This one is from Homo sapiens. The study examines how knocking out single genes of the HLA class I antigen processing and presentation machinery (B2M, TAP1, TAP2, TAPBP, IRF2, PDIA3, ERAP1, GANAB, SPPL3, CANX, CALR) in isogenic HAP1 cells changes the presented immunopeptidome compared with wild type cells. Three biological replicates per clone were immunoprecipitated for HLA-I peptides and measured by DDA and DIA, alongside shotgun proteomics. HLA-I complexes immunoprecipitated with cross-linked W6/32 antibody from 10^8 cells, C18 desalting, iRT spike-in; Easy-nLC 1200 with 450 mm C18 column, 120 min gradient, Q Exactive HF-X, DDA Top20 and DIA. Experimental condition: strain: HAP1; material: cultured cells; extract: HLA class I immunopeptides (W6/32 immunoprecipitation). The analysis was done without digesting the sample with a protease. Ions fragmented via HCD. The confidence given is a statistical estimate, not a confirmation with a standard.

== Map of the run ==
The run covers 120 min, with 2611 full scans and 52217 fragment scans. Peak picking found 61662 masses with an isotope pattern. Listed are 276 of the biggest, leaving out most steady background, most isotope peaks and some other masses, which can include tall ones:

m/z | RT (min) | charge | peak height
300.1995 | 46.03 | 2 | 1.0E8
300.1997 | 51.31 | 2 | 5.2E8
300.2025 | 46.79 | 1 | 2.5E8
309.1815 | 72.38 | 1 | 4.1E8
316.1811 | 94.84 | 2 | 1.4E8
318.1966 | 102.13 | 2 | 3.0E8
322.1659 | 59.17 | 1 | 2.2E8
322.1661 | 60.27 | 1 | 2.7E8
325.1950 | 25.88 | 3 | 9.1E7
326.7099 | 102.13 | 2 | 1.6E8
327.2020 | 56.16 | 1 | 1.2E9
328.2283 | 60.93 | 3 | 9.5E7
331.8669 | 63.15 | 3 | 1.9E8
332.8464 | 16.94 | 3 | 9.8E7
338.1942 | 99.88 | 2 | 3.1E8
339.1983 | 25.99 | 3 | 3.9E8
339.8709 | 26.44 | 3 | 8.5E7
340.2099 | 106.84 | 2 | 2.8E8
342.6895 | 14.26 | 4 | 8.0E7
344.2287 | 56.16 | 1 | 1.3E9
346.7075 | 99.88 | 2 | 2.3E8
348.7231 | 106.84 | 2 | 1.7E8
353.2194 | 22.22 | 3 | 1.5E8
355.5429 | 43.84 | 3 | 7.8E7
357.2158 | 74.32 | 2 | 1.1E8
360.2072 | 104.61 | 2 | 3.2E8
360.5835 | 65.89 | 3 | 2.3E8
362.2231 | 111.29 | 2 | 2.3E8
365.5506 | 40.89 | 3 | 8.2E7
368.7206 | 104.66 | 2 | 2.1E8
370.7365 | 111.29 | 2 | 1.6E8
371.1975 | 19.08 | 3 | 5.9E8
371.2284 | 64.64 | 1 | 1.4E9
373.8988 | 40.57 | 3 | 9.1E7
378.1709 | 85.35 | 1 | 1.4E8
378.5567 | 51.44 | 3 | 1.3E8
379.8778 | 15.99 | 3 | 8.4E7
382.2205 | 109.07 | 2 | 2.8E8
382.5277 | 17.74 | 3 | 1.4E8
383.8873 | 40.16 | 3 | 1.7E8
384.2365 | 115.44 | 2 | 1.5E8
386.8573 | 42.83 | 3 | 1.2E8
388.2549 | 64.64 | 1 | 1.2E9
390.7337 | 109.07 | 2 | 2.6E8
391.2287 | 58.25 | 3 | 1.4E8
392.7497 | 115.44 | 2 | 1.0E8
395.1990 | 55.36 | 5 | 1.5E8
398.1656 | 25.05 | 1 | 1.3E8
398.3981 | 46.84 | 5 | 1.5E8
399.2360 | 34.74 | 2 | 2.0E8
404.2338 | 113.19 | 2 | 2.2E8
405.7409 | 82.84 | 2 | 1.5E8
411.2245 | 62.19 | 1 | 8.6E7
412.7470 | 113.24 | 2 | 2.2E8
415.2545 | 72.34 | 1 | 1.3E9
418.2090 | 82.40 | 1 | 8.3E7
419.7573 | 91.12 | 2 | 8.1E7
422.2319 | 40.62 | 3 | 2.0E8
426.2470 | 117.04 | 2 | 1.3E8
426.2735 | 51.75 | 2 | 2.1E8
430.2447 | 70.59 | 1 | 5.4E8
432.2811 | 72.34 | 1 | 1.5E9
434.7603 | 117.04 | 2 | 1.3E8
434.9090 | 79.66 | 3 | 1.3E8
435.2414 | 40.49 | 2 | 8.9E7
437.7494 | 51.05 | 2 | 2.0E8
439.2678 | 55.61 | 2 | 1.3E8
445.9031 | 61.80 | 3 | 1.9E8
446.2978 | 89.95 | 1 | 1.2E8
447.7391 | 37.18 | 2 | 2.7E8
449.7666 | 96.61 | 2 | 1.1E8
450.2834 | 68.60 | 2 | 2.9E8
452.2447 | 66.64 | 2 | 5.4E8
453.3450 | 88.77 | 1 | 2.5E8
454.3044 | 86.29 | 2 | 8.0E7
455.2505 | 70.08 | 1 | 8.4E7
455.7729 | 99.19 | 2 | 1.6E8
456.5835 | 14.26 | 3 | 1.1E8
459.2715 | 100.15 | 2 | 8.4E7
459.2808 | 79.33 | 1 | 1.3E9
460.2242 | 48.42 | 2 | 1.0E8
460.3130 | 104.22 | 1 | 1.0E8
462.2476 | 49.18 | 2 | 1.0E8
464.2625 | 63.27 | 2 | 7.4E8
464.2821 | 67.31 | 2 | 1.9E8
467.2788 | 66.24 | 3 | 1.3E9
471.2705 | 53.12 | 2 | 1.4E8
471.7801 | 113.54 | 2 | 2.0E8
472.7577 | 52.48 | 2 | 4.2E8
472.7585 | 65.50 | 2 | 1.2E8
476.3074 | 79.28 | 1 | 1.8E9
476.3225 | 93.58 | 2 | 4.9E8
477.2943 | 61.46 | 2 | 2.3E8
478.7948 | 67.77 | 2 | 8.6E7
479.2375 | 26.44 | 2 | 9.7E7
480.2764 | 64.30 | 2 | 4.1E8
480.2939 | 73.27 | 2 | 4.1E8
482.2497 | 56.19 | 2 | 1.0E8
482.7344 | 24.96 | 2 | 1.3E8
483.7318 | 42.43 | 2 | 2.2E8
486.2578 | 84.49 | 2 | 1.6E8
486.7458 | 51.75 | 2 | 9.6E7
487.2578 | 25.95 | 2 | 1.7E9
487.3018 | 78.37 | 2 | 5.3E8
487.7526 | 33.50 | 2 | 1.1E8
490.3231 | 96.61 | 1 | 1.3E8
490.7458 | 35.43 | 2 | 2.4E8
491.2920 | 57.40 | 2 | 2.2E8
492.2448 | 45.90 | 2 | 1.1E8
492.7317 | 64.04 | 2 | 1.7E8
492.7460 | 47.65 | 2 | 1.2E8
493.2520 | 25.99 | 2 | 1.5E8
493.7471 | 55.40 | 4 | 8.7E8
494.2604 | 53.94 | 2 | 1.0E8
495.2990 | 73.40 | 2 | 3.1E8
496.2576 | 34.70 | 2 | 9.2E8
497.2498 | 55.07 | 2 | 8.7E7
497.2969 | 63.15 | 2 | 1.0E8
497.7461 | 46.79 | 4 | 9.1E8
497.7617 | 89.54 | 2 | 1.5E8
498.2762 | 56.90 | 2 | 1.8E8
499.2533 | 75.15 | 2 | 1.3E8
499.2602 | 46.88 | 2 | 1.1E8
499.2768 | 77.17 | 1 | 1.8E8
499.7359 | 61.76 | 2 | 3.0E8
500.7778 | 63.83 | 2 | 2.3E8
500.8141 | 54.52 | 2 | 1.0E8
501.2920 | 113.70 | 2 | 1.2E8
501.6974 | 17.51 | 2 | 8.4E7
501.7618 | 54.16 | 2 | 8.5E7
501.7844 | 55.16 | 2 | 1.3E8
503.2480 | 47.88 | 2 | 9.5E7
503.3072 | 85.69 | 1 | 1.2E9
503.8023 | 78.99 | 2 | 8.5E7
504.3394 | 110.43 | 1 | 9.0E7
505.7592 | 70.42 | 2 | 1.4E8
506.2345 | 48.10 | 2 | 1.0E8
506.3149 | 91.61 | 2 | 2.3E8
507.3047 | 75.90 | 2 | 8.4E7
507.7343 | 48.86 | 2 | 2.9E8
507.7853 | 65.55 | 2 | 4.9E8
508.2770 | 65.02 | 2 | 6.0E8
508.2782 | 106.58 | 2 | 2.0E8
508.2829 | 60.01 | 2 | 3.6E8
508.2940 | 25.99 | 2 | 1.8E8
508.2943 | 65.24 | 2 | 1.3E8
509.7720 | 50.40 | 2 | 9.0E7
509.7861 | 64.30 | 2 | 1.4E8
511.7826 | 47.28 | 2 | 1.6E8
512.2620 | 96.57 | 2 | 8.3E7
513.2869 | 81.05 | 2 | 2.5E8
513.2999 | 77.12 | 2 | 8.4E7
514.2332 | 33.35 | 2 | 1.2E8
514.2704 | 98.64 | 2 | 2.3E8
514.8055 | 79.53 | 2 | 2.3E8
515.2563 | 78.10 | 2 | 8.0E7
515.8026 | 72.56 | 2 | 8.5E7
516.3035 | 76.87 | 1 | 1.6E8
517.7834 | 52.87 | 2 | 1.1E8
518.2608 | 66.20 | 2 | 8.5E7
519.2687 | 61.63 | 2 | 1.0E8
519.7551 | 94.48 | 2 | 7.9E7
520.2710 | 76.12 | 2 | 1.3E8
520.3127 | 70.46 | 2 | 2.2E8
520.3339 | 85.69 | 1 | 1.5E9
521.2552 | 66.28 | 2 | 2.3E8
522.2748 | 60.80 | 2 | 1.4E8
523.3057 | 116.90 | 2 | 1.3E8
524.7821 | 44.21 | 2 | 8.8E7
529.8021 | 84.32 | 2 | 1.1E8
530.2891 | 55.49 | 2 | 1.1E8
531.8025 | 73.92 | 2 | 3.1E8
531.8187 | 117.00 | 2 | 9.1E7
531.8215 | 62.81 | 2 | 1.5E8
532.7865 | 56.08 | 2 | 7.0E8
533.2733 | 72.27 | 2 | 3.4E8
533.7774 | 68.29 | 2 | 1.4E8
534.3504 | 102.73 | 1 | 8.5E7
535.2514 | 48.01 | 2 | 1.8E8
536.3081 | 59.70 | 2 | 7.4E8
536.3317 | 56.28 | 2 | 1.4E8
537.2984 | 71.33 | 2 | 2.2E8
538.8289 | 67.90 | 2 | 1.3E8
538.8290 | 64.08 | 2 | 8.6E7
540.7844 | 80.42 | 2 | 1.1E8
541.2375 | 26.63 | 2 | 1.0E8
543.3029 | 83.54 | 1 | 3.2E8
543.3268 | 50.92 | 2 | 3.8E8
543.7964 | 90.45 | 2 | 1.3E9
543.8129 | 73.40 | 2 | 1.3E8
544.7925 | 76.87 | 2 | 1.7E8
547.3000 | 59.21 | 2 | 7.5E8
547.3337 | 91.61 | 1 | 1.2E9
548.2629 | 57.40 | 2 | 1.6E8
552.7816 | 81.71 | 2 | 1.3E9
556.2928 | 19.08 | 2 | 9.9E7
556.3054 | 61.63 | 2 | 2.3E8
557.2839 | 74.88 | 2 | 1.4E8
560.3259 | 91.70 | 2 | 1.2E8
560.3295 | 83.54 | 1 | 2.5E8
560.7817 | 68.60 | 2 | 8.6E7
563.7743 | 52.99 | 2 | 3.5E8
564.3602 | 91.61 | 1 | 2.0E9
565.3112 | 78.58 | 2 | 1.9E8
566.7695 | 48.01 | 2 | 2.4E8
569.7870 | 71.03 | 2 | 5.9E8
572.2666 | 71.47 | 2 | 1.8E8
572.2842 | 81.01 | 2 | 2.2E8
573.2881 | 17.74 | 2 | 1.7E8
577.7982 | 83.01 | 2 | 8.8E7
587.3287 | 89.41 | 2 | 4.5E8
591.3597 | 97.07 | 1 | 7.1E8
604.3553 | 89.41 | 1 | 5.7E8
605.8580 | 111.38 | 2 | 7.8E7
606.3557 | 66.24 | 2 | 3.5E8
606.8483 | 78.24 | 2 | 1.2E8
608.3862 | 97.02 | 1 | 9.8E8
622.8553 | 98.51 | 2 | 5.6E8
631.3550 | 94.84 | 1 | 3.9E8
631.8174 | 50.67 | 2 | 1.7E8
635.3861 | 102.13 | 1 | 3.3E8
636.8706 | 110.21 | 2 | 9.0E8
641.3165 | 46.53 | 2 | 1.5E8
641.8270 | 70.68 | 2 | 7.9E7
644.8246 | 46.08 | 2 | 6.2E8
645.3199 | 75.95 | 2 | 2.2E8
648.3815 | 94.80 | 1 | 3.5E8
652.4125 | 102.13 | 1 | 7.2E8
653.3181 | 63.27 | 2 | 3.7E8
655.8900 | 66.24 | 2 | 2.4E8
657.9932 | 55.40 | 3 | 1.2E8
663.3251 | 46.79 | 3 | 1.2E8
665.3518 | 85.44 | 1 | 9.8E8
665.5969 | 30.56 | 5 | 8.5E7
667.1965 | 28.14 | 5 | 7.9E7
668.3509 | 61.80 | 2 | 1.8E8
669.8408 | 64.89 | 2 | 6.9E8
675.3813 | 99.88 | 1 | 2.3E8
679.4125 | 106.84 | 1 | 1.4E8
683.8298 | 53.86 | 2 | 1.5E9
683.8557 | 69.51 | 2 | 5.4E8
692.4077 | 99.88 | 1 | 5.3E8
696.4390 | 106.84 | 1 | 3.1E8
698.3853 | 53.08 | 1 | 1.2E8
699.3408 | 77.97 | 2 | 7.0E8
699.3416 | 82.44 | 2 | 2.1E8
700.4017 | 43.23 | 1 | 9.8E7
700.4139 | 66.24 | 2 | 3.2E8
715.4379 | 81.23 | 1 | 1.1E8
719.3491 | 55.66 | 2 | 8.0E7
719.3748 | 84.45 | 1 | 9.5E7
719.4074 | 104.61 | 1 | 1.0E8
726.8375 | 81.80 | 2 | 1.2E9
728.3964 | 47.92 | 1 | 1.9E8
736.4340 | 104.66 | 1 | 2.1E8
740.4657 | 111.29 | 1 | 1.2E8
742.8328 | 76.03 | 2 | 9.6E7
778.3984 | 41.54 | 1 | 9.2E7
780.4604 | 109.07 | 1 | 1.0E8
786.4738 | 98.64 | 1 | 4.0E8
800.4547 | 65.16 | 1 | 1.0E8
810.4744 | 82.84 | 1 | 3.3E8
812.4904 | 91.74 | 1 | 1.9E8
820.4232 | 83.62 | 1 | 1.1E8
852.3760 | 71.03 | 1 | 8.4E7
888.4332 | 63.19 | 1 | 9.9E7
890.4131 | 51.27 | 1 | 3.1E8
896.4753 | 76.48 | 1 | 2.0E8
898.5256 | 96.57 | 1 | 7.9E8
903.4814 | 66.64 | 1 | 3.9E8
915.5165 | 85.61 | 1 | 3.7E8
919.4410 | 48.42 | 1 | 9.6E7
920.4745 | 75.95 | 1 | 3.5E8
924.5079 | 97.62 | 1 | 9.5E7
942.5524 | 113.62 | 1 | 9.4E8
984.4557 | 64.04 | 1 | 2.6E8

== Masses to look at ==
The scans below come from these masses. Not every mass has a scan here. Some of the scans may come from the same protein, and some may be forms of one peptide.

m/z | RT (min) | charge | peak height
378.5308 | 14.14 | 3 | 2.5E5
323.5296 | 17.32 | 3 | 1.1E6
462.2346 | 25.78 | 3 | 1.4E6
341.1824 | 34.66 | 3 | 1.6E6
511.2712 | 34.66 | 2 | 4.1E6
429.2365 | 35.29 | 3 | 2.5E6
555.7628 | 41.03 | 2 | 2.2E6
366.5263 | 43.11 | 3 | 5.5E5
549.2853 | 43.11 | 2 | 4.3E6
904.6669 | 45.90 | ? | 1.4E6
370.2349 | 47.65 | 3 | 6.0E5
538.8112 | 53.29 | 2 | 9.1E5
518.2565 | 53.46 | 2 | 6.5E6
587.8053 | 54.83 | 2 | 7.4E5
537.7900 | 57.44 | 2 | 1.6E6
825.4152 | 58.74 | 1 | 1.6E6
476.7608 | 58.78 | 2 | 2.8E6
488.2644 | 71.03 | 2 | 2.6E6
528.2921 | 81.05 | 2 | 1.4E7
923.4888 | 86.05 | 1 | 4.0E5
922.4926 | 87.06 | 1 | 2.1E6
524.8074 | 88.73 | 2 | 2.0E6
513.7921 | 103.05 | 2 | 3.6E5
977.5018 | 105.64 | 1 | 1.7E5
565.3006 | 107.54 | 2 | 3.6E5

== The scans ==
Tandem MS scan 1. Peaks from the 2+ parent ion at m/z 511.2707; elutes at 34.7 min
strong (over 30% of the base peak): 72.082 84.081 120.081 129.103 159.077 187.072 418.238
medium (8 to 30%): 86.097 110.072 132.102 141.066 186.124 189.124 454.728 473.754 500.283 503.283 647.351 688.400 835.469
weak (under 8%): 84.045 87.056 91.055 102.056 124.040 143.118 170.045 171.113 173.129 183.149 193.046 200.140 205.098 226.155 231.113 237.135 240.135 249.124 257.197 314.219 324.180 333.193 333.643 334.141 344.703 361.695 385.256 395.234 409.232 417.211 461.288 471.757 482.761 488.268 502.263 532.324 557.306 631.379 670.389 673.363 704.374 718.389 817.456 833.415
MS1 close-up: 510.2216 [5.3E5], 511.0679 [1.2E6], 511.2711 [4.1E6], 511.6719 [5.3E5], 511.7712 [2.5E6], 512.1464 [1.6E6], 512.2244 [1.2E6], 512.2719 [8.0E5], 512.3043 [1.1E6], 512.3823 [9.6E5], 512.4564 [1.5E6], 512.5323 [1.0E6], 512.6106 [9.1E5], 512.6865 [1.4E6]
Peak labels:
| m/z | ion |
|---|---|
| 132.10 | y1 |
| 189.12 | y2 |
| 503.28 | y5 |
| 631.38 | y6 |
| 688.40 | y7 |
| 344.70 | y7++ |
| 835.47 | y8 |
| 418.24 | y8++ |
| 482.76 | y9++ |
| 187.07 | b2 |
| 334.14 | b3 |
| 647.35 | b6 |
| 324.18 | b6++ |
| 718.39 | b7 |
| 833.42 | b8 |
| 417.21 | b8++ |
| 171.11 | y2-H2O |
| 670.39 | y7-H2O |
| 817.46 | y8-H2O |
| 409.23 | y8-H2O++ |
| 473.75 | y9-H2O++ |
| 159.08 | a2 |
| 502.26 | parent-H2O++ |
| 186.12 | internal GK |
| 200.14 | internal KA |
| 205.10 | internal FG |
| 257.20 | internal KK |
| 314.22 | internal GKK |
| 333.19 | internal FGK |
| 385.26 | internal GKKA |
| 461.29 | internal FGKK |
| 84.05 | immonium E-H2O |
| 84.08 | immonium K-NH3 |
| 86.10 | immonium L/I |
| 102.06 | immonium E |
| 120.08 | immonium F |
Leading candidate: GEFGKKADGL - 99%
Source protein: ER membrane protein complex subunit 1 (EMC1, Q8N766)

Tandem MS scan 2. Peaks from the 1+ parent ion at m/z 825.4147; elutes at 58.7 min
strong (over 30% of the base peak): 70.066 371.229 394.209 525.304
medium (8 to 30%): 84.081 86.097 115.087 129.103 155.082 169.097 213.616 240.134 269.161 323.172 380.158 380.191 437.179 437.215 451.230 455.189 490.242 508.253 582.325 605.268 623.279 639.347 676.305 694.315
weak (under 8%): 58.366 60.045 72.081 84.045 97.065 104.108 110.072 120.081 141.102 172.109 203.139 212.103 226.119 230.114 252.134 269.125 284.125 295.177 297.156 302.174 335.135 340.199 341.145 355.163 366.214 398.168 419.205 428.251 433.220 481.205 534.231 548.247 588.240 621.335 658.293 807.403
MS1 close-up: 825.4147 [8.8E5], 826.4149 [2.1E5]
Peak labels:
| m/z | ion |
|---|---|
| 203.14 | y2 |
| 371.23 | y4 |
| 428.25 | y5 |
| 525.30 | y6 |
| 582.33 | y7 |
| 639.35 | y8 |
| 398.17 | b5 |
| 455.19 | b6 |
| 623.28 | b8 |
| 694.32 | b9 |
| 380.16 | b5-H2O |
| 437.18 | b6-H2O |
| 534.23 | b7-H2O |
| 605.27 | b8-H2O |
| 676.31 | b9-H2O |
| 807.40 | parent-H2O |
| 141.10 | internal PA-CO |
| 155.08 | internal GP |
| 169.10 | internal PA |
| 212.10 | internal GGP |
| 226.12 | internal GPA |
| 240.13 | internal PAA |
| 252.13 | internal PGP |
| 269.13 | internal GGPG |
| 297.16 | internal GPAA |
| 323.17 | internal PGPA |
| 341.15 | internal EGGP |
| 394.21 | internal PGPAA |
| 70.07 | immonium P |
| 84.05 | immonium E-H2O |
| 86.10 | immonium L/I |
Leading candidate: GEGGPGPAAL - 99%
Source protein: 18S rRNA aminocarboxypropyltransferase (TSR3, Q9UJK0)

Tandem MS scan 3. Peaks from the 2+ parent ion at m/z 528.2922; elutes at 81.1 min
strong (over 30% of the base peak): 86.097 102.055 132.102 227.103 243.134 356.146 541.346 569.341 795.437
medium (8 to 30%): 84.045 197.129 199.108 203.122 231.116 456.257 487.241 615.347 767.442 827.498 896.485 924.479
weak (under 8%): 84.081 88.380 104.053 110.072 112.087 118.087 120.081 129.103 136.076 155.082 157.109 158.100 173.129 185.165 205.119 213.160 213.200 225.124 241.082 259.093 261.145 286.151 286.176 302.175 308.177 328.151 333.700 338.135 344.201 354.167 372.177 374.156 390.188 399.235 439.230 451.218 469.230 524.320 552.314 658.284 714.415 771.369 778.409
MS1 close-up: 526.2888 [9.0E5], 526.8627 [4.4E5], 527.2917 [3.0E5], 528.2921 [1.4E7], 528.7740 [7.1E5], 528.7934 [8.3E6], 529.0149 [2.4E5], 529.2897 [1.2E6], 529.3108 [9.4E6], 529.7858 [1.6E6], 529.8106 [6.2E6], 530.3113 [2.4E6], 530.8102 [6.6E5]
Peak labels:
| m/z | ion |
|---|---|
| 132.10 | y1 |
| 261.15 | y2 |
| 390.19 | y3 |
| 487.24 | y4 |
| 286.15 | b2 |
| 399.24 | b3 |
| 456.26 | b4 |
| 569.34 | b5 |
| 333.70 | b6++ |
| 795.44 | b7 |
| 924.48 | b8 |
| 243.13 | y2-H2O |
| 372.18 | y3-H2O |
| 469.23 | y4-H2O |
| 439.23 | b4-NH3 |
| 552.31 | b5-NH3 |
| 778.41 | b7-NH3 |
| 541.35 | a5 |
| 767.44 | a7 |
| 896.49 | a8 |
| 199.11 | internal PE-CO |
| 227.10 | internal PE |
| 241.08 | internal EE-H2O |
| 259.09 | internal EE |
| 338.14 | internal PEE-H2O |
| 356.15 | internal PEE |
| 84.05 | immonium E-H2O |
| 86.10 | immonium L/I |
| 102.06 | immonium E |
| 112.09 | immonium R-NH3 |
Leading candidate: RELGLPEEL - 99%
Source protein: GMP synthase [glutamine-hydrolyzing] (GMPS, P49915)

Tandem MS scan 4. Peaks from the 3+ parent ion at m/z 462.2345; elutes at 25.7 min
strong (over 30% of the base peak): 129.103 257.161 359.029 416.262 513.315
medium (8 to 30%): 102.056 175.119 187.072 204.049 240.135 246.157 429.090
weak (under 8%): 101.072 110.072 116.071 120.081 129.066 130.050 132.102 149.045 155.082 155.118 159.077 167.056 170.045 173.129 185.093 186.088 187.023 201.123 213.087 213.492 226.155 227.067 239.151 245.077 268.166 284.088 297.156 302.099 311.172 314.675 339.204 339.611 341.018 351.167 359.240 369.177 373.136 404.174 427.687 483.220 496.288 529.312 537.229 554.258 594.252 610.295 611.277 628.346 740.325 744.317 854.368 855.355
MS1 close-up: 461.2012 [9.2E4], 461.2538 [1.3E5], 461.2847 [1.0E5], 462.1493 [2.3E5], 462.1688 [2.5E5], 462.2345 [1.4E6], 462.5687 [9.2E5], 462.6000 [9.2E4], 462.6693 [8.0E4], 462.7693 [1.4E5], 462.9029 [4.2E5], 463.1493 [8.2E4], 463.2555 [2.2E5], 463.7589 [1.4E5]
Peak labels:
| m/z | ion |
|---|---|
| 175.12 | y1 |
| 246.16 | y2 |
| 359.24 | y3 |
| 416.26 | y4 |
| 513.32 | y5 |
| 628.35 | y6 |
| 314.68 | y6++ |
| 257.16 | b2 |
| 496.29 | y5-NH3 |
| 239.15 | b2-H2O |
| 240.14 | b2-NH3 |
| 369.18 | b3-NH3 |
| 185.09 | b3-NH3++ |
| 483.22 | b4-NH3 |
| 554.26 | b5-NH3 |
| 610.30 | b6-H2O |
| 611.28 | b6-NH3 |
| 740.33 | b7-NH3 |
| 854.37 | b8-H2O |
| 855.36 | b8-NH3 |
| 427.69 | b8-H2O++ |
| 101.07 | a1 |
| 129.07 | internal AG |
| 155.08 | internal PG |
| 159.08 | internal GE-CO |
| 186.09 | internal NA |
| 187.07 | internal GE |
| 213.09 | internal DP |
| 227.07 | internal ED-H2O |
| 245.08 | internal ED |
| 268.17 | internal PGL |
| 284.09 | internal GED-H2O |
| 302.10 | internal GED |
| 339.20 | internal PGLA |
| 373.14 | internal AGED |
| 102.06 | immonium E |
Leading candidate: QKENAGEDPGLAR - 99%
Source protein: Dermcidin (DCD, P81605), a common contaminant

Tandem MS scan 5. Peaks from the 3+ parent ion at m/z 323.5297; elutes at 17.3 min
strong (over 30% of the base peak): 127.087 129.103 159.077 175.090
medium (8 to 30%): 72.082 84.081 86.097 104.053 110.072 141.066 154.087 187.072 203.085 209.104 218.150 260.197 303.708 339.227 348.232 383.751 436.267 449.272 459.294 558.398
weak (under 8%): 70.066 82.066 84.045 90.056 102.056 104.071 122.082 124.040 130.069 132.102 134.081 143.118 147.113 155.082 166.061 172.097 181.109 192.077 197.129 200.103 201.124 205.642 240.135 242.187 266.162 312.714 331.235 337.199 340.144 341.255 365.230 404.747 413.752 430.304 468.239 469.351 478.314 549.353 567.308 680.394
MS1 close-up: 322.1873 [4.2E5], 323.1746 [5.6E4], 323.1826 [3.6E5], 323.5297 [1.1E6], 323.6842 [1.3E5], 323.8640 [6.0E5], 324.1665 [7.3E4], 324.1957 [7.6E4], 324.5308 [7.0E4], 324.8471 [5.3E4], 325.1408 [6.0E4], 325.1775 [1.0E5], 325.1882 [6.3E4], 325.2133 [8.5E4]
Peak labels:
| m/z | ion |
|---|---|
| 90.06 | y1 |
| 218.15 | y2 |
| 331.24 | y3 |
| 430.30 | y4 |
| 558.40 | y5 |
| 348.23 | y6++ |
| 383.75 | y7++ |
| 449.27 | y8++ |
| 203.09 | b2 |
| 201.12 | y2-NH3 |
| 175.09 | a2 |
| 337.20 | internal AHK |
| 340.14 | internal MAH |
| 341.26 | internal KVI |
| 365.23 | internal HKV |
| 436.27 | internal AHKV |
| 468.24 | internal MAHK |
| 469.35 | internal KVIK |
| 478.31 | internal HKVI |
| 72.08 | immonium V |
| 84.08 | immonium K-NH3 |
| 86.10 | immonium L/I |
| 104.05 | immonium M |
| 110.07 | immonium H |
Leading candidate: AMAHKVIKA - 99%
Source protein: Exonuclease 1 (EXO1, Q9UQ84)

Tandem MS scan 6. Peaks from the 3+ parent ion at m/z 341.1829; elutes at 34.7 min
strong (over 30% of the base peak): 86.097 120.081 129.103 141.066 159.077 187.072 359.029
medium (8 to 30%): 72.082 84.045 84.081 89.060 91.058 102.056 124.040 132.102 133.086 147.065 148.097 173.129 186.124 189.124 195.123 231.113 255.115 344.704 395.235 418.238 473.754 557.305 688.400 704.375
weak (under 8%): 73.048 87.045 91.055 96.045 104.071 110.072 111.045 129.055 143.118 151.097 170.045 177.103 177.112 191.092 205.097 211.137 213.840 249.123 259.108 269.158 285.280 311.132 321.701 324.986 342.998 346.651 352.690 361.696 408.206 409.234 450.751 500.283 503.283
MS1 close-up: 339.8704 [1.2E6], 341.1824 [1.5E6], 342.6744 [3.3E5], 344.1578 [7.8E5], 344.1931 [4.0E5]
The same neutral mass as scan 1, at another charge and at about the same time. Recurring here: that scan's b2, y1, y2, y5, y7, y7++ and y8++.
Peak labels:
| m/z | ion |
|---|---|
| 132.10 | y1 |
| 189.12 | y2 |
| 503.28 | y5 |
| 688.40 | y7 |
| 344.70 | y7++ |
| 418.24 | y8++ |
| 187.07 | b2 |
| 409.23 | y8-H2O++ |
| 473.75 | y9-H2O++ |
| 408.21 | b8-H2O++ |
| 159.08 | a2 |
| 177.10 | internal FG-CO |
| 186.12 | internal GK |
| 205.10 | internal FG |
| 84.05 | immonium E-H2O |
| 84.08 | immonium K-NH3 |
| 86.10 | immonium L/I |
| 102.06 | immonium E |
| 120.08 | immonium F |
Leading candidate: GEFGKKADGL - 99%
Source protein: ER membrane protein complex subunit 1 (EMC1, Q8N766)

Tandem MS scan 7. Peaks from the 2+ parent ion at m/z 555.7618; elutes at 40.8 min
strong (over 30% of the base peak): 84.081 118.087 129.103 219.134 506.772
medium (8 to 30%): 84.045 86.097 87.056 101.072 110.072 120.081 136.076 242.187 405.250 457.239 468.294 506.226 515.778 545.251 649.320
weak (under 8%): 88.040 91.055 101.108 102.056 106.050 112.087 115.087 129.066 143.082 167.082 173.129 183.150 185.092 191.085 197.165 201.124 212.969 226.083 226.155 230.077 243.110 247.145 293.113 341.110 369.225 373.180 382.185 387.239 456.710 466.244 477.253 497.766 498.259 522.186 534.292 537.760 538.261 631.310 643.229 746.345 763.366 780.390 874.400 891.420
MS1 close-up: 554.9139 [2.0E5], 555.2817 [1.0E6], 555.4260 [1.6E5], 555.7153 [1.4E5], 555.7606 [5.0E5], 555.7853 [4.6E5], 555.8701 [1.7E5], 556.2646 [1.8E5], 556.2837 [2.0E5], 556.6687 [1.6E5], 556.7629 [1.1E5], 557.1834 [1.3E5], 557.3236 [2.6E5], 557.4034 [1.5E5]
Peak labels: no assignments
Leading candidate: none found

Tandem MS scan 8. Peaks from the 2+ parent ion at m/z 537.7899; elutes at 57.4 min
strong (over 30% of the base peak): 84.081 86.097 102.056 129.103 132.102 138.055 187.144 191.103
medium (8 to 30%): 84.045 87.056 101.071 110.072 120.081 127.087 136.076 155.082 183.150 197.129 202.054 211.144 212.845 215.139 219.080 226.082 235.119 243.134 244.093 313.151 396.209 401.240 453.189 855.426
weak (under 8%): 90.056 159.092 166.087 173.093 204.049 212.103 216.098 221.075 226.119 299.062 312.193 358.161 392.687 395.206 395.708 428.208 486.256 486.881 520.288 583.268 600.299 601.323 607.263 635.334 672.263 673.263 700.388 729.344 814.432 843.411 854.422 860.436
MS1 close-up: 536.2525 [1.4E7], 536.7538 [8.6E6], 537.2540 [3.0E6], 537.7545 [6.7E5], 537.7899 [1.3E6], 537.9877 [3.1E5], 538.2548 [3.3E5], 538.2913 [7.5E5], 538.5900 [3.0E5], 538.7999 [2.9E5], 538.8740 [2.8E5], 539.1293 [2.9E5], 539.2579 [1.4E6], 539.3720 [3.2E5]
Peak labels:
| m/z | ion |
|---|---|
| 132.10 | y1 |
| 860.44 | y7 |
| 215.14 | b2 |
| 601.32 | b5 |
| 700.39 | b6 |
| 814.43 | b7 |
| 243.13 | y2-H2O |
| 358.16 | y3-NH3 |
| 843.41 | y7-NH3 |
| 197.13 | b2-H2O |
| 187.14 | a2 |
| 486.26 | internal KEEV |
| 84.05 | immonium E-H2O |
| 84.08 | immonium K-NH3 |
| 86.10 | immonium L/I |
| 87.06 | immonium N |
| 102.06 | immonium E |
Leading candidate: TLKEEVNEL - 99%
Source protein: Protein Spindly (SPDL1, Q96EA4)

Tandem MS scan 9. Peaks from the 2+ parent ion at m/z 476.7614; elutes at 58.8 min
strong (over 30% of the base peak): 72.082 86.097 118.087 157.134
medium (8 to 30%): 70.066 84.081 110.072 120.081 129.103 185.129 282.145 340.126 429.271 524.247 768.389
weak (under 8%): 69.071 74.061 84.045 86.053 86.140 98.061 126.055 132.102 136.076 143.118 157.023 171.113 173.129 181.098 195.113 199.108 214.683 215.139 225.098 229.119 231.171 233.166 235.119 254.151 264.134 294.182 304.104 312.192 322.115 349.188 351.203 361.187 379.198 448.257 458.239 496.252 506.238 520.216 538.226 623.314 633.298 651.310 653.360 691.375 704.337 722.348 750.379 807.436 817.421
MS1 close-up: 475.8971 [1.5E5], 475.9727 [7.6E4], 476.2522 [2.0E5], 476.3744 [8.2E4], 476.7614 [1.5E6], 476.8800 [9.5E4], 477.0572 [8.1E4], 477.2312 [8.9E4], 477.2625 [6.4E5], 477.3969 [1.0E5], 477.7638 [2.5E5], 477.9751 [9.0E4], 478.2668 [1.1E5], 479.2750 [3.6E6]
Peak labels:
| m/z | ion |
|---|---|
| 118.09 | y1 |
| 231.17 | y2 |
| 429.27 | y4 |
| 653.36 | y6 |
| 768.39 | y7 |
| 185.13 | b2 |
| 524.25 | b5 |
| 722.35 | b7 |
| 750.38 | y7-H2O |
| 282.15 | b3-H2O |
| 506.24 | b5-H2O |
| 704.34 | b7-H2O |
| 817.42 | b8-H2O |
| 157.13 | a2 |
| 496.25 | a5 |
| 171.11 | internal PT-CO |
| 181.10 | internal PT-H2O |
| 199.11 | internal PT |
| 215.14 | internal TI |
| 225.10 | internal SH |
| 229.12 | internal LD |
| 235.12 | internal HP |
| 294.18 | internal PTI-H2O |
| 312.19 | internal PTI |
| 322.12 | internal DSH-H2O |
| 340.13 | internal DSH |
| 70.07 | immonium P |
| 72.08 | immonium V |
| 74.06 | immonium T |
| 86.10 | immonium L/I |
| 110.07 | immonium H |
Leading candidate: ALDSHPTIV - 99%
Source protein: DNA-binding protein inhibitor ID-2 (ID2, Q02363)

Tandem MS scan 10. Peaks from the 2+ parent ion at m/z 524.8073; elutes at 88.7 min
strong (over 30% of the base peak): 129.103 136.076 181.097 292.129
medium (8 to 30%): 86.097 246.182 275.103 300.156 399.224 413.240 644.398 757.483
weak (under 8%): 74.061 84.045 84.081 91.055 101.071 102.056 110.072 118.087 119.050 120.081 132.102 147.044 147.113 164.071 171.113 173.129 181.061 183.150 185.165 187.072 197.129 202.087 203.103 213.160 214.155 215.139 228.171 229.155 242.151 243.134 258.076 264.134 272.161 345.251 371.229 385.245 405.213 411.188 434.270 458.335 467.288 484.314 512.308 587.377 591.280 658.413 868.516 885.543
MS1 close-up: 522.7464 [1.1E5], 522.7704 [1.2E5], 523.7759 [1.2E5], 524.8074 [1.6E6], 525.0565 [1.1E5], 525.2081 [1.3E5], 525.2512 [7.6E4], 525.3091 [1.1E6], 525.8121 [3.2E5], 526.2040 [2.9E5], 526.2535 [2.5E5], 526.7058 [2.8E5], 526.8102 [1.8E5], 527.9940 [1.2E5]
Peak labels:
| m/z | ion |
|---|---|
| 118.09 | y1 |
| 246.18 | y2 |
| 345.25 | y3 |
| 458.34 | y4 |
| 587.38 | y5 |
| 644.40 | y6 |
| 757.48 | y7 |
| 885.54 | y8 |
| 292.13 | b2 |
| 405.21 | b3 |
| 591.28 | b5 |
| 228.17 | y2-H2O |
| 229.16 | y2-NH3 |
| 868.52 | y8-NH3 |
| 434.27 | y8-H2O++ |
| 275.10 | b2-NH3 |
| 264.13 | a2 |
| 171.11 | internal LG |
| 185.17 | internal LV-CO |
| 187.07 | internal GE |
| 213.16 | internal LV |
| 214.16 | internal QL-CO |
| 215.14 | internal EL-CO |
| 242.15 | internal QL |
| 243.13 | internal EL |
| 300.16 | internal LGE |
| 399.22 | internal GELV |
| 413.24 | internal LGEL |
| 84.05 | immonium E-H2O |
| 84.08 | immonium K-NH3 |
| 86.10 | immonium L/I |
| 101.07 | immonium Q |
| 102.06 | immonium E |
| 136.08 | immonium Y |
Leading candidate: YQLGELVKV - 99%
Source protein: Exportin-7 (XPO7, Q9UIA9)

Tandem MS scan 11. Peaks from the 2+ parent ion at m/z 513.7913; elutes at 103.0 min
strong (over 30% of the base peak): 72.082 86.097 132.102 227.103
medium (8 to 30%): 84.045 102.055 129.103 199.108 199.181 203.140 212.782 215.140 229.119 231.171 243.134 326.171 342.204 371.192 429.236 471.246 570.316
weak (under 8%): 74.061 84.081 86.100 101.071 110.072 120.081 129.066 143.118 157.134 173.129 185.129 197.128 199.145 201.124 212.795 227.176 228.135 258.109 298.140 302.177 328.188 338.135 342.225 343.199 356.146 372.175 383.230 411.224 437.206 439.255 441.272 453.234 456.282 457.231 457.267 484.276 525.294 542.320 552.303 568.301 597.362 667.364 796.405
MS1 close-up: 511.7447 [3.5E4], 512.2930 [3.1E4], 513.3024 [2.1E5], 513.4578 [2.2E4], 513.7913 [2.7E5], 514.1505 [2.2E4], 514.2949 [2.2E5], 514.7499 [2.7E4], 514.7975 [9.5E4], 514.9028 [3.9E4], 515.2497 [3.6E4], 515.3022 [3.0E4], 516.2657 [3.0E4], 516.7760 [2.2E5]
Peak labels:
| m/z | ion |
|---|---|
| 132.10 | y1 |
| 231.17 | y2 |
| 457.27 | y4 |
| 243.13 | b2 |
| 342.20 | b3 |
| 441.27 | b4 |
| 570.32 | b5 |
| 667.36 | b6 |
| 796.41 | b7 |
| 439.26 | y4-H2O |
| 568.30 | y5-H2O |
| 552.30 | b5-H2O |
| 215.14 | a2 |
| 542.32 | a5 |
| 199.11 | internal EP-CO |
| 199.15 | internal VV |
| 201.12 | internal EV-CO |
| 227.10 | internal EP |
| 229.12 | internal EV |
| 326.17 | internal VEP |
| 328.19 | internal EVV |
| 338.14 | internal EPE-H2O |
| 356.15 | internal EPE |
| 457.23 | internal EVVE |
| 72.08 | immonium V |
| 84.05 | immonium E-H2O |
| 86.10 | immonium L/I |
| 102.06 | immonium E |
Leading candidate: LEVVEPEVL - 99%
Source protein: NBPF family member NBPF8 (NBPF8, Q3BBV2) (or a close relative)

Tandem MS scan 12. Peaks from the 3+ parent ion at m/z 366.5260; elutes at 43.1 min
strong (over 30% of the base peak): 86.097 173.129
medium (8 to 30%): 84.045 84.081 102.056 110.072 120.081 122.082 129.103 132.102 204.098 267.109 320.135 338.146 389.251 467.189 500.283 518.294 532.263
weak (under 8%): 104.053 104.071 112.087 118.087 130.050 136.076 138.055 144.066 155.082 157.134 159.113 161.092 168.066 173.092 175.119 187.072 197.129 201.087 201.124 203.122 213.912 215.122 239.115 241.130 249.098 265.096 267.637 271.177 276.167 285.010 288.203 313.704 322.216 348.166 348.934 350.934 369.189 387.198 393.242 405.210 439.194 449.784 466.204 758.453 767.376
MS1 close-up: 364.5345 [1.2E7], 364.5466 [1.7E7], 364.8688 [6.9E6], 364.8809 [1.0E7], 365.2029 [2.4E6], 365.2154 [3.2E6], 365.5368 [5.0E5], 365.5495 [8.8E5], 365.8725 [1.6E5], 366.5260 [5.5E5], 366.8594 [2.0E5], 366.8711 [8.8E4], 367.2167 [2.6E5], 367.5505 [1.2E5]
Peak labels:
| m/z | ion |
|---|---|
| 132.10 | y1 |
| 288.20 | y2 |
| 389.25 | y3 |
| 518.29 | y4 |
| 267.11 | b2 |
| 338.15 | b3 |
| 467.19 | b4 |
| 271.18 | y2-NH3 |
| 500.28 | y4-H2O |
| 249.10 | b2-H2O |
| 320.14 | b3-H2O |
| 239.12 | a2 |
| 439.19 | a4 |
| 173.09 | internal EA-CO |
| 201.09 | internal EA |
| 369.19 | internal ETR-H2O |
| 387.20 | internal ETR |
| 84.05 | immonium E-H2O |
| 86.10 | immonium L/I |
| 102.06 | immonium E |
| 110.07 | immonium H |
| 112.09 | immonium R-NH3 |
Leading candidate: HEAEIETRI - 99%
Source protein: Helicase SRCAP (SRCAP, Q6ZRS2)

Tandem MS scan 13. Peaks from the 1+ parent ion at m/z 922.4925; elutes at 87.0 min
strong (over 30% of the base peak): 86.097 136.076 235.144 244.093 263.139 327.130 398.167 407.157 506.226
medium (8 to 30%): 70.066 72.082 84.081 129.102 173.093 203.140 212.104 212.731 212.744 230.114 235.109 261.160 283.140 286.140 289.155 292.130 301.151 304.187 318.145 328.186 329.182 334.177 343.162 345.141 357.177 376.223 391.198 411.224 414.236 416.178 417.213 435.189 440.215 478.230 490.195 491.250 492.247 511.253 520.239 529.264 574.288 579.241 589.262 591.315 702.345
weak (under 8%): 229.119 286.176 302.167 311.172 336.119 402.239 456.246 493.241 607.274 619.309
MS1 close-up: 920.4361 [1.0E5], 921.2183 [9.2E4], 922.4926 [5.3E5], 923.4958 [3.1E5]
Peak labels:
| m/z | ion |
|---|---|
| 203.14 | y2 |
| 304.19 | y3 |
| 263.14 | b2 |
| 376.22 | b3 |
| 491.25 | b4 |
| 619.31 | b6 |
| 286.18 | y3-H2O |
| 414.24 | y5-H2O |
| 529.26 | y6-H2O |
| 702.35 | b7-H2O |
| 235.14 | a2 |
| 591.32 | a6 |
| 212.10 | internal GAT-H2O |
| 230.11 | internal GAT |
| 244.09 | internal DGA |
| 286.14 | internal IDG |
| 301.15 | internal GATA |
| 328.19 | internal VID |
| 345.14 | internal DGAT |
| 357.18 | internal IDGA |
| 72.08 | immonium V |
| 86.10 | immonium L/I |
| 136.08 | immonium Y |
Leading candidate: YVIDGATAL - 90%; or YQDIVTAL - 5%
Source protein: Protein fem-1 homolog B (FEM1B, Q9UK73)

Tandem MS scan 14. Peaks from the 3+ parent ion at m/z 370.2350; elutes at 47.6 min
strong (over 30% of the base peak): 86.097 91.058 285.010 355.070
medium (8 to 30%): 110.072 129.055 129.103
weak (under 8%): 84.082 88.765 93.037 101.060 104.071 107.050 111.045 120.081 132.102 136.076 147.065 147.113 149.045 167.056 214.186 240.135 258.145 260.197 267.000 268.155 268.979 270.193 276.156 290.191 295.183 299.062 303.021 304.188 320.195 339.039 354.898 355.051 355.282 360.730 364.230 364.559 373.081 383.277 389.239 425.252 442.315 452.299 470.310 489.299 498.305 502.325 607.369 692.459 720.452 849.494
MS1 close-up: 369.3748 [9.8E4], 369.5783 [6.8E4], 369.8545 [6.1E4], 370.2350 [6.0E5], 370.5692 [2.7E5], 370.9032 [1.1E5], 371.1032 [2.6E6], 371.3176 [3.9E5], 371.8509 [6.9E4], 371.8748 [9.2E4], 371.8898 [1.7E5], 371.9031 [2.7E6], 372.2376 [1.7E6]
Peak labels:
| m/z | ion |
|---|---|
| 132.10 | y1 |
| 260.20 | y2 |
| 389.24 | y3 |
| 502.33 | y4 |
| 320.20 | y5++ |
| 270.19 | b2 |
| 383.28 | b3 |
| 470.31 | b4 |
| 607.37 | b5 |
| 304.19 | b5++ |
| 720.45 | b6 |
| 360.73 | b6++ |
| 849.49 | b7 |
| 425.25 | b7++ |
| 489.30 | b8++ |
| 452.30 | b4-H2O |
| 295.18 | b5-H2O++ |
| 355.28 | a3 |
| 442.32 | a4 |
| 692.46 | a6 |
| 364.23 | parent-H2O+++ |
| 364.56 | parent-NH3+++ |
| 84.08 | immonium K-NH3 |
| 86.10 | immonium L/I |
| 110.07 | immonium H |
Leading candidate: RLLSHIEKL - 98%
Source protein: Cilium assembly protein DZIP1 (DZIP1, Q86YF9)

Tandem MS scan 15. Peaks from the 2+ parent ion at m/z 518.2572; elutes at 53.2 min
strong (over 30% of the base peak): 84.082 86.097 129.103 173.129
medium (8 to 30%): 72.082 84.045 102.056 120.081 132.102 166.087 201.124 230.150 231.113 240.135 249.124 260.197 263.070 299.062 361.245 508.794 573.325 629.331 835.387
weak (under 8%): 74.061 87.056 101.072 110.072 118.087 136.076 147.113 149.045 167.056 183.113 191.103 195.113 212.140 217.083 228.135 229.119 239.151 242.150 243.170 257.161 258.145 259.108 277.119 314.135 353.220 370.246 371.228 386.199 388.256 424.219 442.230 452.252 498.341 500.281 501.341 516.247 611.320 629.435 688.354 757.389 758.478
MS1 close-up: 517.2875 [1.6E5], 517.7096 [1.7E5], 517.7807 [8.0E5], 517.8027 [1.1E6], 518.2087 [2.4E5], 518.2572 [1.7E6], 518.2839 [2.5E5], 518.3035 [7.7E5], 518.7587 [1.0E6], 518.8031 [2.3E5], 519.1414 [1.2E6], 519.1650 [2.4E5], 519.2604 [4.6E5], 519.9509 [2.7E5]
Peak labels:
| m/z | ion |
|---|---|
| 132.10 | y1 |
| 260.20 | y2 |
| 361.25 | y3 |
| 573.33 | y5 |
| 688.35 | y6 |
| 835.39 | y7 |
| 201.12 | b2 |
| 243.17 | y2-NH3 |
| 183.11 | b2-H2O |
| 173.13 | a2 |
| 314.14 | internal PDT |
| 442.23 | internal PDTK |
| 74.06 | immonium T |
| 84.08 | immonium K-NH3 |
| 86.10 | immonium L/I |
Leading candidate: SLM[+15.9949]DPDTKL - 99%
Source protein: Actin-related protein 2/3 complex subunit 3 (ARPC3, O15145)

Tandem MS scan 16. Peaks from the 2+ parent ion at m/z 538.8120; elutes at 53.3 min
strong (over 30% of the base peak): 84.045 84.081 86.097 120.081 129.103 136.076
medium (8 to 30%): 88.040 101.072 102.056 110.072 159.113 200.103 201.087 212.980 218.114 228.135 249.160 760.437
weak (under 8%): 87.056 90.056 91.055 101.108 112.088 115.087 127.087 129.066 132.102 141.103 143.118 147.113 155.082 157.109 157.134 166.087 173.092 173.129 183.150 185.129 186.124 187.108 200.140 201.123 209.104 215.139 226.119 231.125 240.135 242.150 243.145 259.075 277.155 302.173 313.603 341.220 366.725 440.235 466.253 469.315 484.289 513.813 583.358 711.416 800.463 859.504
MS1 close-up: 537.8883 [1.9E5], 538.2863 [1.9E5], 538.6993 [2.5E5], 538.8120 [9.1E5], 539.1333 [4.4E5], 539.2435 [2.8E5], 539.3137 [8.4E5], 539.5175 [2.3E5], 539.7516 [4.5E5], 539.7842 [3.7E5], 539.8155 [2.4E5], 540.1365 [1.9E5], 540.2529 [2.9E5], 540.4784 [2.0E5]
Peak labels:
| m/z | ion |
|---|---|
| 90.06 | y1 |
| 218.11 | y2 |
| 800.46 | y8 |
| 277.16 | b2 |
| 760.44 | b7 |
| 859.50 | b8 |
| 200.10 | y2-H2O |
| 201.09 | y2-NH3 |
| 249.16 | a2 |
| 242.15 | internal AGI |
| 341.22 | internal IVQ |
| 84.05 | immonium Q-NH3 |
| 84.08 | immonium K-NH3 |
| 86.10 | immonium L/I |
| 87.06 | immonium N |
| 101.07 | immonium Q |
| 101.11 | immonium K |
| 136.08 | immonium Y |
Leading candidate: YLNKAGIVQA - 90%
Source protein: Exonuclease 1 (EXO1, Q9UQ84)

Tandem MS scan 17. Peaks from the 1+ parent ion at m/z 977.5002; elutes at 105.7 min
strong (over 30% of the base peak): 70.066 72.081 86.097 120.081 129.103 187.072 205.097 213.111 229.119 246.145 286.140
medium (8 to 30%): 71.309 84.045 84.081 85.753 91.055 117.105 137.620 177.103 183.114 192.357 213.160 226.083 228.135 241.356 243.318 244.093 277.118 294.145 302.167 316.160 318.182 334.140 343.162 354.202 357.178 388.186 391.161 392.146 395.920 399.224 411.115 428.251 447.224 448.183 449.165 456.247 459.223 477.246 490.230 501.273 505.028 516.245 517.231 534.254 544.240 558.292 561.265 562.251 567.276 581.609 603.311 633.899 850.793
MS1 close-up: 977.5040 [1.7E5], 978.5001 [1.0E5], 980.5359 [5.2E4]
Peak labels:
| m/z | ion |
|---|---|
| 246.15 | y2 |
| 187.07 | b2 |
| 286.14 | b3 |
| 399.22 | b4 |
| 456.25 | b5 |
| 603.31 | b6 |
| 228.14 | y2-H2O |
| 357.18 | y3-H2O |
| 561.27 | y5-H2O |
| 562.25 | y5-NH3 |
| 428.25 | a5 |
| 318.18 | internal LGF |
| 334.14 | internal GFE |
| 391.16 | internal FEN |
| 447.22 | internal LGFE |
| 448.18 | internal GFEN |
| 72.08 | immonium V |
| 84.05 | immonium E-H2O |
| 86.10 | immonium L/I |
| 120.08 | immonium F |
Leading candidate: GEVLGFENL - 99%
Source protein: Importin-9 (IPO9, Q96P70)

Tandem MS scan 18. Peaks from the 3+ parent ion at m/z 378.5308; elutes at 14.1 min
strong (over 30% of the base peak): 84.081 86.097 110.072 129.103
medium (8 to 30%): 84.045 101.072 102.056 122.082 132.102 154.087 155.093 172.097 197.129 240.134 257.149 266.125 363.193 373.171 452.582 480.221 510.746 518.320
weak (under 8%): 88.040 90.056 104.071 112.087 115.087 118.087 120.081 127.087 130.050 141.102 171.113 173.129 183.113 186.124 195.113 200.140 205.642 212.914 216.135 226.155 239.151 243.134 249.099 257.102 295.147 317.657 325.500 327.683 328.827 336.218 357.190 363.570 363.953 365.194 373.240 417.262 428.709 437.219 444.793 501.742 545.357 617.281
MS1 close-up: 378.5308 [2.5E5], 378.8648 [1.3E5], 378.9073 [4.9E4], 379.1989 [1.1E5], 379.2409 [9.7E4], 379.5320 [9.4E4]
Peak labels:
| m/z | ion |
|---|---|
| 132.10 | y1 |
| 327.68 | y5++ |
| 266.13 | b2 |
| 365.19 | b3 |
| 480.22 | b4 |
| 617.28 | b5 |
| 373.17 | b6++ |
| 437.22 | b7++ |
| 501.74 | b8++ |
| 243.13 | y2-H2O |
| 249.10 | b2-NH3 |
| 428.71 | b7-NH3++ |
| 84.05 | immonium E-H2O |
| 84.08 | immonium K-NH3 |
| 86.10 | immonium L/I |
| 88.04 | immonium D |
| 101.07 | immonium Q |
| 102.06 | immonium E |
| 110.07 | immonium H |
Leading candidate: HQVDHQKEL - 99%
Source protein: Protein Spindly (SPDL1, Q96EA4)

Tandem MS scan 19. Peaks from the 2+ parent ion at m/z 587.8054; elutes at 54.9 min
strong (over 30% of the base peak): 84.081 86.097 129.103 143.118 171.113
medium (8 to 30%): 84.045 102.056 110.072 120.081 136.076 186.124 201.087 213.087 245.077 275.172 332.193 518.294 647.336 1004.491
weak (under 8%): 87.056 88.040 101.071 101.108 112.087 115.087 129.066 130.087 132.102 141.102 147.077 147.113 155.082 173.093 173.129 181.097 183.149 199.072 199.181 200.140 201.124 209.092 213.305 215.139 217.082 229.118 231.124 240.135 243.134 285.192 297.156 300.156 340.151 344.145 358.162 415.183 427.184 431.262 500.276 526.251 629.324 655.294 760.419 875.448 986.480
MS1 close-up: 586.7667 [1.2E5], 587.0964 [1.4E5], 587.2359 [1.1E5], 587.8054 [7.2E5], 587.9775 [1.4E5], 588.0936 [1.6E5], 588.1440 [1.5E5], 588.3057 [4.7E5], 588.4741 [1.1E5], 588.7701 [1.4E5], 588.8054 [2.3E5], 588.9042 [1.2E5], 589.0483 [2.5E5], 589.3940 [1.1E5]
Peak labels:
| m/z | ion |
|---|---|
| 147.08 | y2 |
| 275.17 | y3 |
| 332.19 | y4 |
| 431.26 | y5 |
| 518.29 | y6 |
| 647.34 | y7 |
| 760.42 | y8 |
| 875.45 | y9 |
| 1004.49 | y10 |
| 171.11 | b2 |
| 300.16 | b3 |
| 415.18 | b4 |
| 129.07 | y2-H2O |
| 629.32 | y7-H2O |
| 986.48 | y10-H2O |
| 143.12 | a2 |
| 186.12 | internal GK |
| 199.07 | internal ES-H2O |
| 201.12 | internal VE-CO |
| 215.14 | internal LE-CO |
| 217.08 | internal ES |
| 229.12 | internal VE |
| 243.13 | internal LE |
| 245.08 | internal ED |
| 285.19 | internal VGK |
| 340.15 | internal EDL-H2O |
| 344.15 | internal VED |
| 358.16 | internal EDL |
| 84.05 | immonium E-H2O |
| 84.08 | immonium K-NH3 |
| 86.10 | immonium L/I |
| 88.04 | immonium D |
| 101.11 | immonium K |
| 102.06 | immonium E |
Leading candidate: AVEDLESVGKGA - 99%
Source protein: Dermcidin (DCD, P81605), a common contaminant

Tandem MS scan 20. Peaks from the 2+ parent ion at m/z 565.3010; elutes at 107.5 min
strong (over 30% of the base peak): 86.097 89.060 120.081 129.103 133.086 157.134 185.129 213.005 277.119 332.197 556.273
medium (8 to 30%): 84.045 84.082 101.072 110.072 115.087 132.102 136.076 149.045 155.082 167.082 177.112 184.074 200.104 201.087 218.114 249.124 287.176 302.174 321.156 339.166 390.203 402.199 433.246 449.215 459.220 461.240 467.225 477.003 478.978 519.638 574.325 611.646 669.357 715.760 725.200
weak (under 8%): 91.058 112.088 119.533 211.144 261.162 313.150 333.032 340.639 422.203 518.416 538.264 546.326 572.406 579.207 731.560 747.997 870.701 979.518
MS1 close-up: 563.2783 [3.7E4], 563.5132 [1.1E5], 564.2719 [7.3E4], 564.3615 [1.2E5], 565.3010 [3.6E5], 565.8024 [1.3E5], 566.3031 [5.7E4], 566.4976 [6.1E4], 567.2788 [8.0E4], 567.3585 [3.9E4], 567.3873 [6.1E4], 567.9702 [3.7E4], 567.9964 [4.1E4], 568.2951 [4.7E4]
Peak labels:
| m/z | ion |
|---|---|
| 218.11 | y2 |
| 402.20 | y4 |
| 459.22 | y5 |
| 556.27 | y6 |
| 669.36 | y7 |
| 185.13 | b2 |
| 332.20 | b3 |
| 461.24 | b4 |
| 574.33 | b5 |
| 200.10 | y2-H2O |
| 201.09 | y2-NH3 |
| 538.26 | y6-H2O |
| 157.13 | a2 |
| 433.25 | a4 |
| 546.33 | a5 |
| 155.08 | internal PG |
| 211.14 | internal LP |
| 249.12 | internal FE-CO |
| 261.16 | internal LF |
| 277.12 | internal FE |
| 313.15 | internal PSQ |
| 339.17 | internal PGPS |
| 390.20 | internal LFE |
| 467.23 | internal PGPSQ |
| 84.05 | immonium E-H2O |
| 86.10 | immonium L/I |
| 101.07 | immonium Q |
| 120.08 | immonium F |
Leading candidate: ALFELPGPSQA - 99%
Source protein: Pleckstrin homology domain-containing family G member 3 (PLEKHG3, A1L390)

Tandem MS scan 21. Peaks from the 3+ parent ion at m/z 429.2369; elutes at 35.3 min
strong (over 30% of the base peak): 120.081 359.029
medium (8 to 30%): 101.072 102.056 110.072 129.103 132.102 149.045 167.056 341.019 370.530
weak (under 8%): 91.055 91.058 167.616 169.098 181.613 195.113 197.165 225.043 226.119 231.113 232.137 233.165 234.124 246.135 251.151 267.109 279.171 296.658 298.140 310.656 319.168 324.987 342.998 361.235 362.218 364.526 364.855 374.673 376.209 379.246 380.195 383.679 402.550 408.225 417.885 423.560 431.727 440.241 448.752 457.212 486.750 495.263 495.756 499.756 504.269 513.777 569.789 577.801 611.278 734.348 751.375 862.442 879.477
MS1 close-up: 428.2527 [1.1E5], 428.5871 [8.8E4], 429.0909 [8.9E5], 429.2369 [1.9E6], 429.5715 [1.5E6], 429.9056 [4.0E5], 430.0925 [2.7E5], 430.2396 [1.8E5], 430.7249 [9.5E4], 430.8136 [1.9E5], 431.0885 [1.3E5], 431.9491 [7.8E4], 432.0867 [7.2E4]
Peak labels:
| m/z | ion |
|---|---|
| 132.10 | y1 |
| 279.17 | y2 |
| 379.25 | b3 |
| 319.17 | b5++ |
| 751.38 | b6 |
| 879.48 | b7 |
| 440.24 | b7++ |
| 504.27 | b8++ |
| 577.80 | b9++ |
| 361.24 | b3-H2O |
| 362.22 | b3-NH3 |
| 181.61 | b3-NH3++ |
| 246.14 | b4-NH3++ |
| 310.66 | b5-NH3++ |
| 734.35 | b6-NH3 |
| 862.44 | b7-NH3 |
| 431.73 | b7-NH3++ |
| 495.26 | b8-H2O++ |
| 495.76 | b8-NH3++ |
| 423.56 | parent-NH3+++ |
| 380.20 | internal LHE |
| 101.07 | immonium Q |
| 102.06 | immonium E |
| 110.07 | immonium H |
| 120.08 | immonium F |
Leading candidate: KLHEENKQFL - 99%
Source protein: Large subunit GTPase 1 homolog (LSG1, Q9H089)

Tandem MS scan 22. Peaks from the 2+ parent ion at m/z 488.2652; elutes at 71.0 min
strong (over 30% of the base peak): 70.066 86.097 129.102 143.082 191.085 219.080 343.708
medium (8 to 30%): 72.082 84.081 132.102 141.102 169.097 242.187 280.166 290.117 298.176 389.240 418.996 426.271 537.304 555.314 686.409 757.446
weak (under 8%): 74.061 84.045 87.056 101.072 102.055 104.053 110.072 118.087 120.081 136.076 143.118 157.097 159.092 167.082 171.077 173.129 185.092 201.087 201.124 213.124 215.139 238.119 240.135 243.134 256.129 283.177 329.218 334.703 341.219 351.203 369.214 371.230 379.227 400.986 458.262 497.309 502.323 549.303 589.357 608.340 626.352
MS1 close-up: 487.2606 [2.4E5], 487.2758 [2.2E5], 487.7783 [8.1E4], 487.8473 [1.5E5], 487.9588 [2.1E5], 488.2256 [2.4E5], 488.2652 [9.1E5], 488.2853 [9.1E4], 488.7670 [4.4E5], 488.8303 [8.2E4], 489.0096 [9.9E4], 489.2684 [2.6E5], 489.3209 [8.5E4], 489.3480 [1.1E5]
Peak labels:
| m/z | ion |
|---|---|
| 132.10 | y1 |
| 389.24 | y3 |
| 502.32 | y4 |
| 589.36 | y5 |
| 686.41 | y6 |
| 343.71 | y6++ |
| 757.45 | y7 |
| 379.23 | y7++ |
| 219.08 | b2 |
| 290.12 | b3 |
| 243.13 | y2-H2O |
| 371.23 | y3-H2O |
| 334.70 | y6-H2O++ |
| 191.09 | a2 |
| 141.10 | internal AP-CO |
| 157.10 | internal PS-CO |
| 167.08 | internal PS-H2O |
| 169.10 | internal AP |
| 173.13 | internal SL-CO |
| 185.09 | internal PS |
| 201.12 | internal SL |
| 238.12 | internal APS-H2O |
| 242.19 | internal LK |
| 256.13 | internal APS |
| 280.17 | internal PSL-H2O |
| 298.18 | internal PSL |
| 329.22 | internal SLK |
| 369.21 | internal APSL |
| 426.27 | internal PSLK |
| 458.26 | internal SLKE |
| 555.31 | internal PSLKE |
| 70.07 | immonium P |
| 84.05 | immonium E-H2O |
| 84.08 | immonium K-NH3 |
| 86.10 | immonium L/I |
| 102.06 | immonium E |
| 104.05 | immonium M |
Leading candidate: SMAPSLKEL - 99%
Source protein: Little elongation complex subunit 2 (ICE2, Q659A1)

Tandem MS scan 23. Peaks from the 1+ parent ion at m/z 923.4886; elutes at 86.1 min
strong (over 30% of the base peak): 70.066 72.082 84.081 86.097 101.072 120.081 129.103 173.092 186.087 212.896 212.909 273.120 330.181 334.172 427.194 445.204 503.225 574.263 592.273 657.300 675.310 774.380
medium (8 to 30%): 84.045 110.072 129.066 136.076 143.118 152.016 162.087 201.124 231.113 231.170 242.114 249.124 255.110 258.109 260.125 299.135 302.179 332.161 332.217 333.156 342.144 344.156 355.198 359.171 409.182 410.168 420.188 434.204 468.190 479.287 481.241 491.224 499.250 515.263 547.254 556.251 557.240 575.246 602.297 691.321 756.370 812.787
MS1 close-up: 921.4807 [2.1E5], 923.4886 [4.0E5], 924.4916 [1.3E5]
Peak labels:
| m/z | ion |
|---|---|
| 231.17 | y2 |
| 332.22 | y3 |
| 479.29 | y4 |
| 173.09 | b2 |
| 260.13 | b3 |
| 445.20 | b5 |
| 592.27 | b6 |
| 299.14 | b4-H2O |
| 427.19 | b5-H2O |
| 574.26 | b6-H2O |
| 575.25 | b6-NH3 |
| 675.31 | b7-H2O |
| 774.38 | b8-H2O |
| 255.11 | internal SGQ-H2O |
| 273.12 | internal SGQ |
| 333.16 | internal GQF |
| 344.16 | internal ASGQ |
| 420.19 | internal SGQF |
| 434.20 | internal GQFT |
| 72.08 | immonium V |
| 84.05 | immonium Q-NH3 |
| 86.10 | immonium L/I |
| 101.07 | immonium Q |
| 120.08 | immonium F |
Leading candidate: TASGQFTVL - 95%
Source protein: E3 ubiquitin-protein ligase RING2 (RNF2, Q99496)

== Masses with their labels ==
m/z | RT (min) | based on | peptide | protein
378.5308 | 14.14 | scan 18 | HQVDHQKEL | SPDL1
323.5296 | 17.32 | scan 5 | AMAHKVIKA | EXO1
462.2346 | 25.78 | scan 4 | QKENAGEDPGLAR | DCD, a contaminant
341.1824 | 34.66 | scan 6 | GEFGKKADGL | EMC1
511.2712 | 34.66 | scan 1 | GEFGKKADGL | EMC1
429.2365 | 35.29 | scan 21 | KLHEENKQFL | LSG1
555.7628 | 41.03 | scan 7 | unlabelled | -
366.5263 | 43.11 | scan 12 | HEAEIETRI | SRCAP
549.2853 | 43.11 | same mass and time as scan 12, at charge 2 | HEAEIETRI | SRCAP
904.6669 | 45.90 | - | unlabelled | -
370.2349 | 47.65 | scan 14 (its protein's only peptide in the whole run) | RLLSHIEKL | DZIP1 (rests on one peptide)
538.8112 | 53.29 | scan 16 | YLNKAGIVQA | EXO1
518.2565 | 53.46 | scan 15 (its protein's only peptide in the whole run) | SLM[+15.9949]DPDTKL | ARPC3 (rests on one peptide)
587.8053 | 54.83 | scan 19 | AVEDLESVGKGA | DCD, a contaminant
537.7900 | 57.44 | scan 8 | TLKEEVNEL | SPDL1
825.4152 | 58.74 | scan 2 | GEGGPGPAAL | TSR3
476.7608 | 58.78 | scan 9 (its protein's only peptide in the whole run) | ALDSHPTIV | ID2 (rests on one peptide)
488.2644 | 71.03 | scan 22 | SMAPSLKEL | ICE2
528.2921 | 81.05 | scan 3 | RELGLPEEL | GMPS
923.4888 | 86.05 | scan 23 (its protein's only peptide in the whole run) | TASGQFTVL | RNF2 (rests on one peptide)
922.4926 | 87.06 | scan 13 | YVIDGATAL | FEM1B
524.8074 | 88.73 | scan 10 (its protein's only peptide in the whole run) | YQLGELVKV | XPO7 (rests on one peptide)
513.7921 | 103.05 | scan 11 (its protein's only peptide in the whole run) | LEVVEPEVL | NBPF8 (or a close relative) (rests on one peptide)
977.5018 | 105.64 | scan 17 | GEVLGFENL | IPO9
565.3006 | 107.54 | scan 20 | ALFELPGPSQA | PLEKHG3

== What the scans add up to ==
- Scans 4 and 19: 2 peptides of Dermcidin (DCD, P81605), a common contaminant. These scans cover residues 41-53 and 87-98 of its 110 residues.
- Scans 5 and 16: 2 peptides of Exonuclease 1 (EXO1, Q9UQ84). These scans cover residues 128-136 and 157-166 of its 846 residues.
- Scans 8 and 18: 2 peptides of Protein Spindly (SPDL1, Q96EA4). These scans cover residues 132-140 and 179-187 of its 605 residues.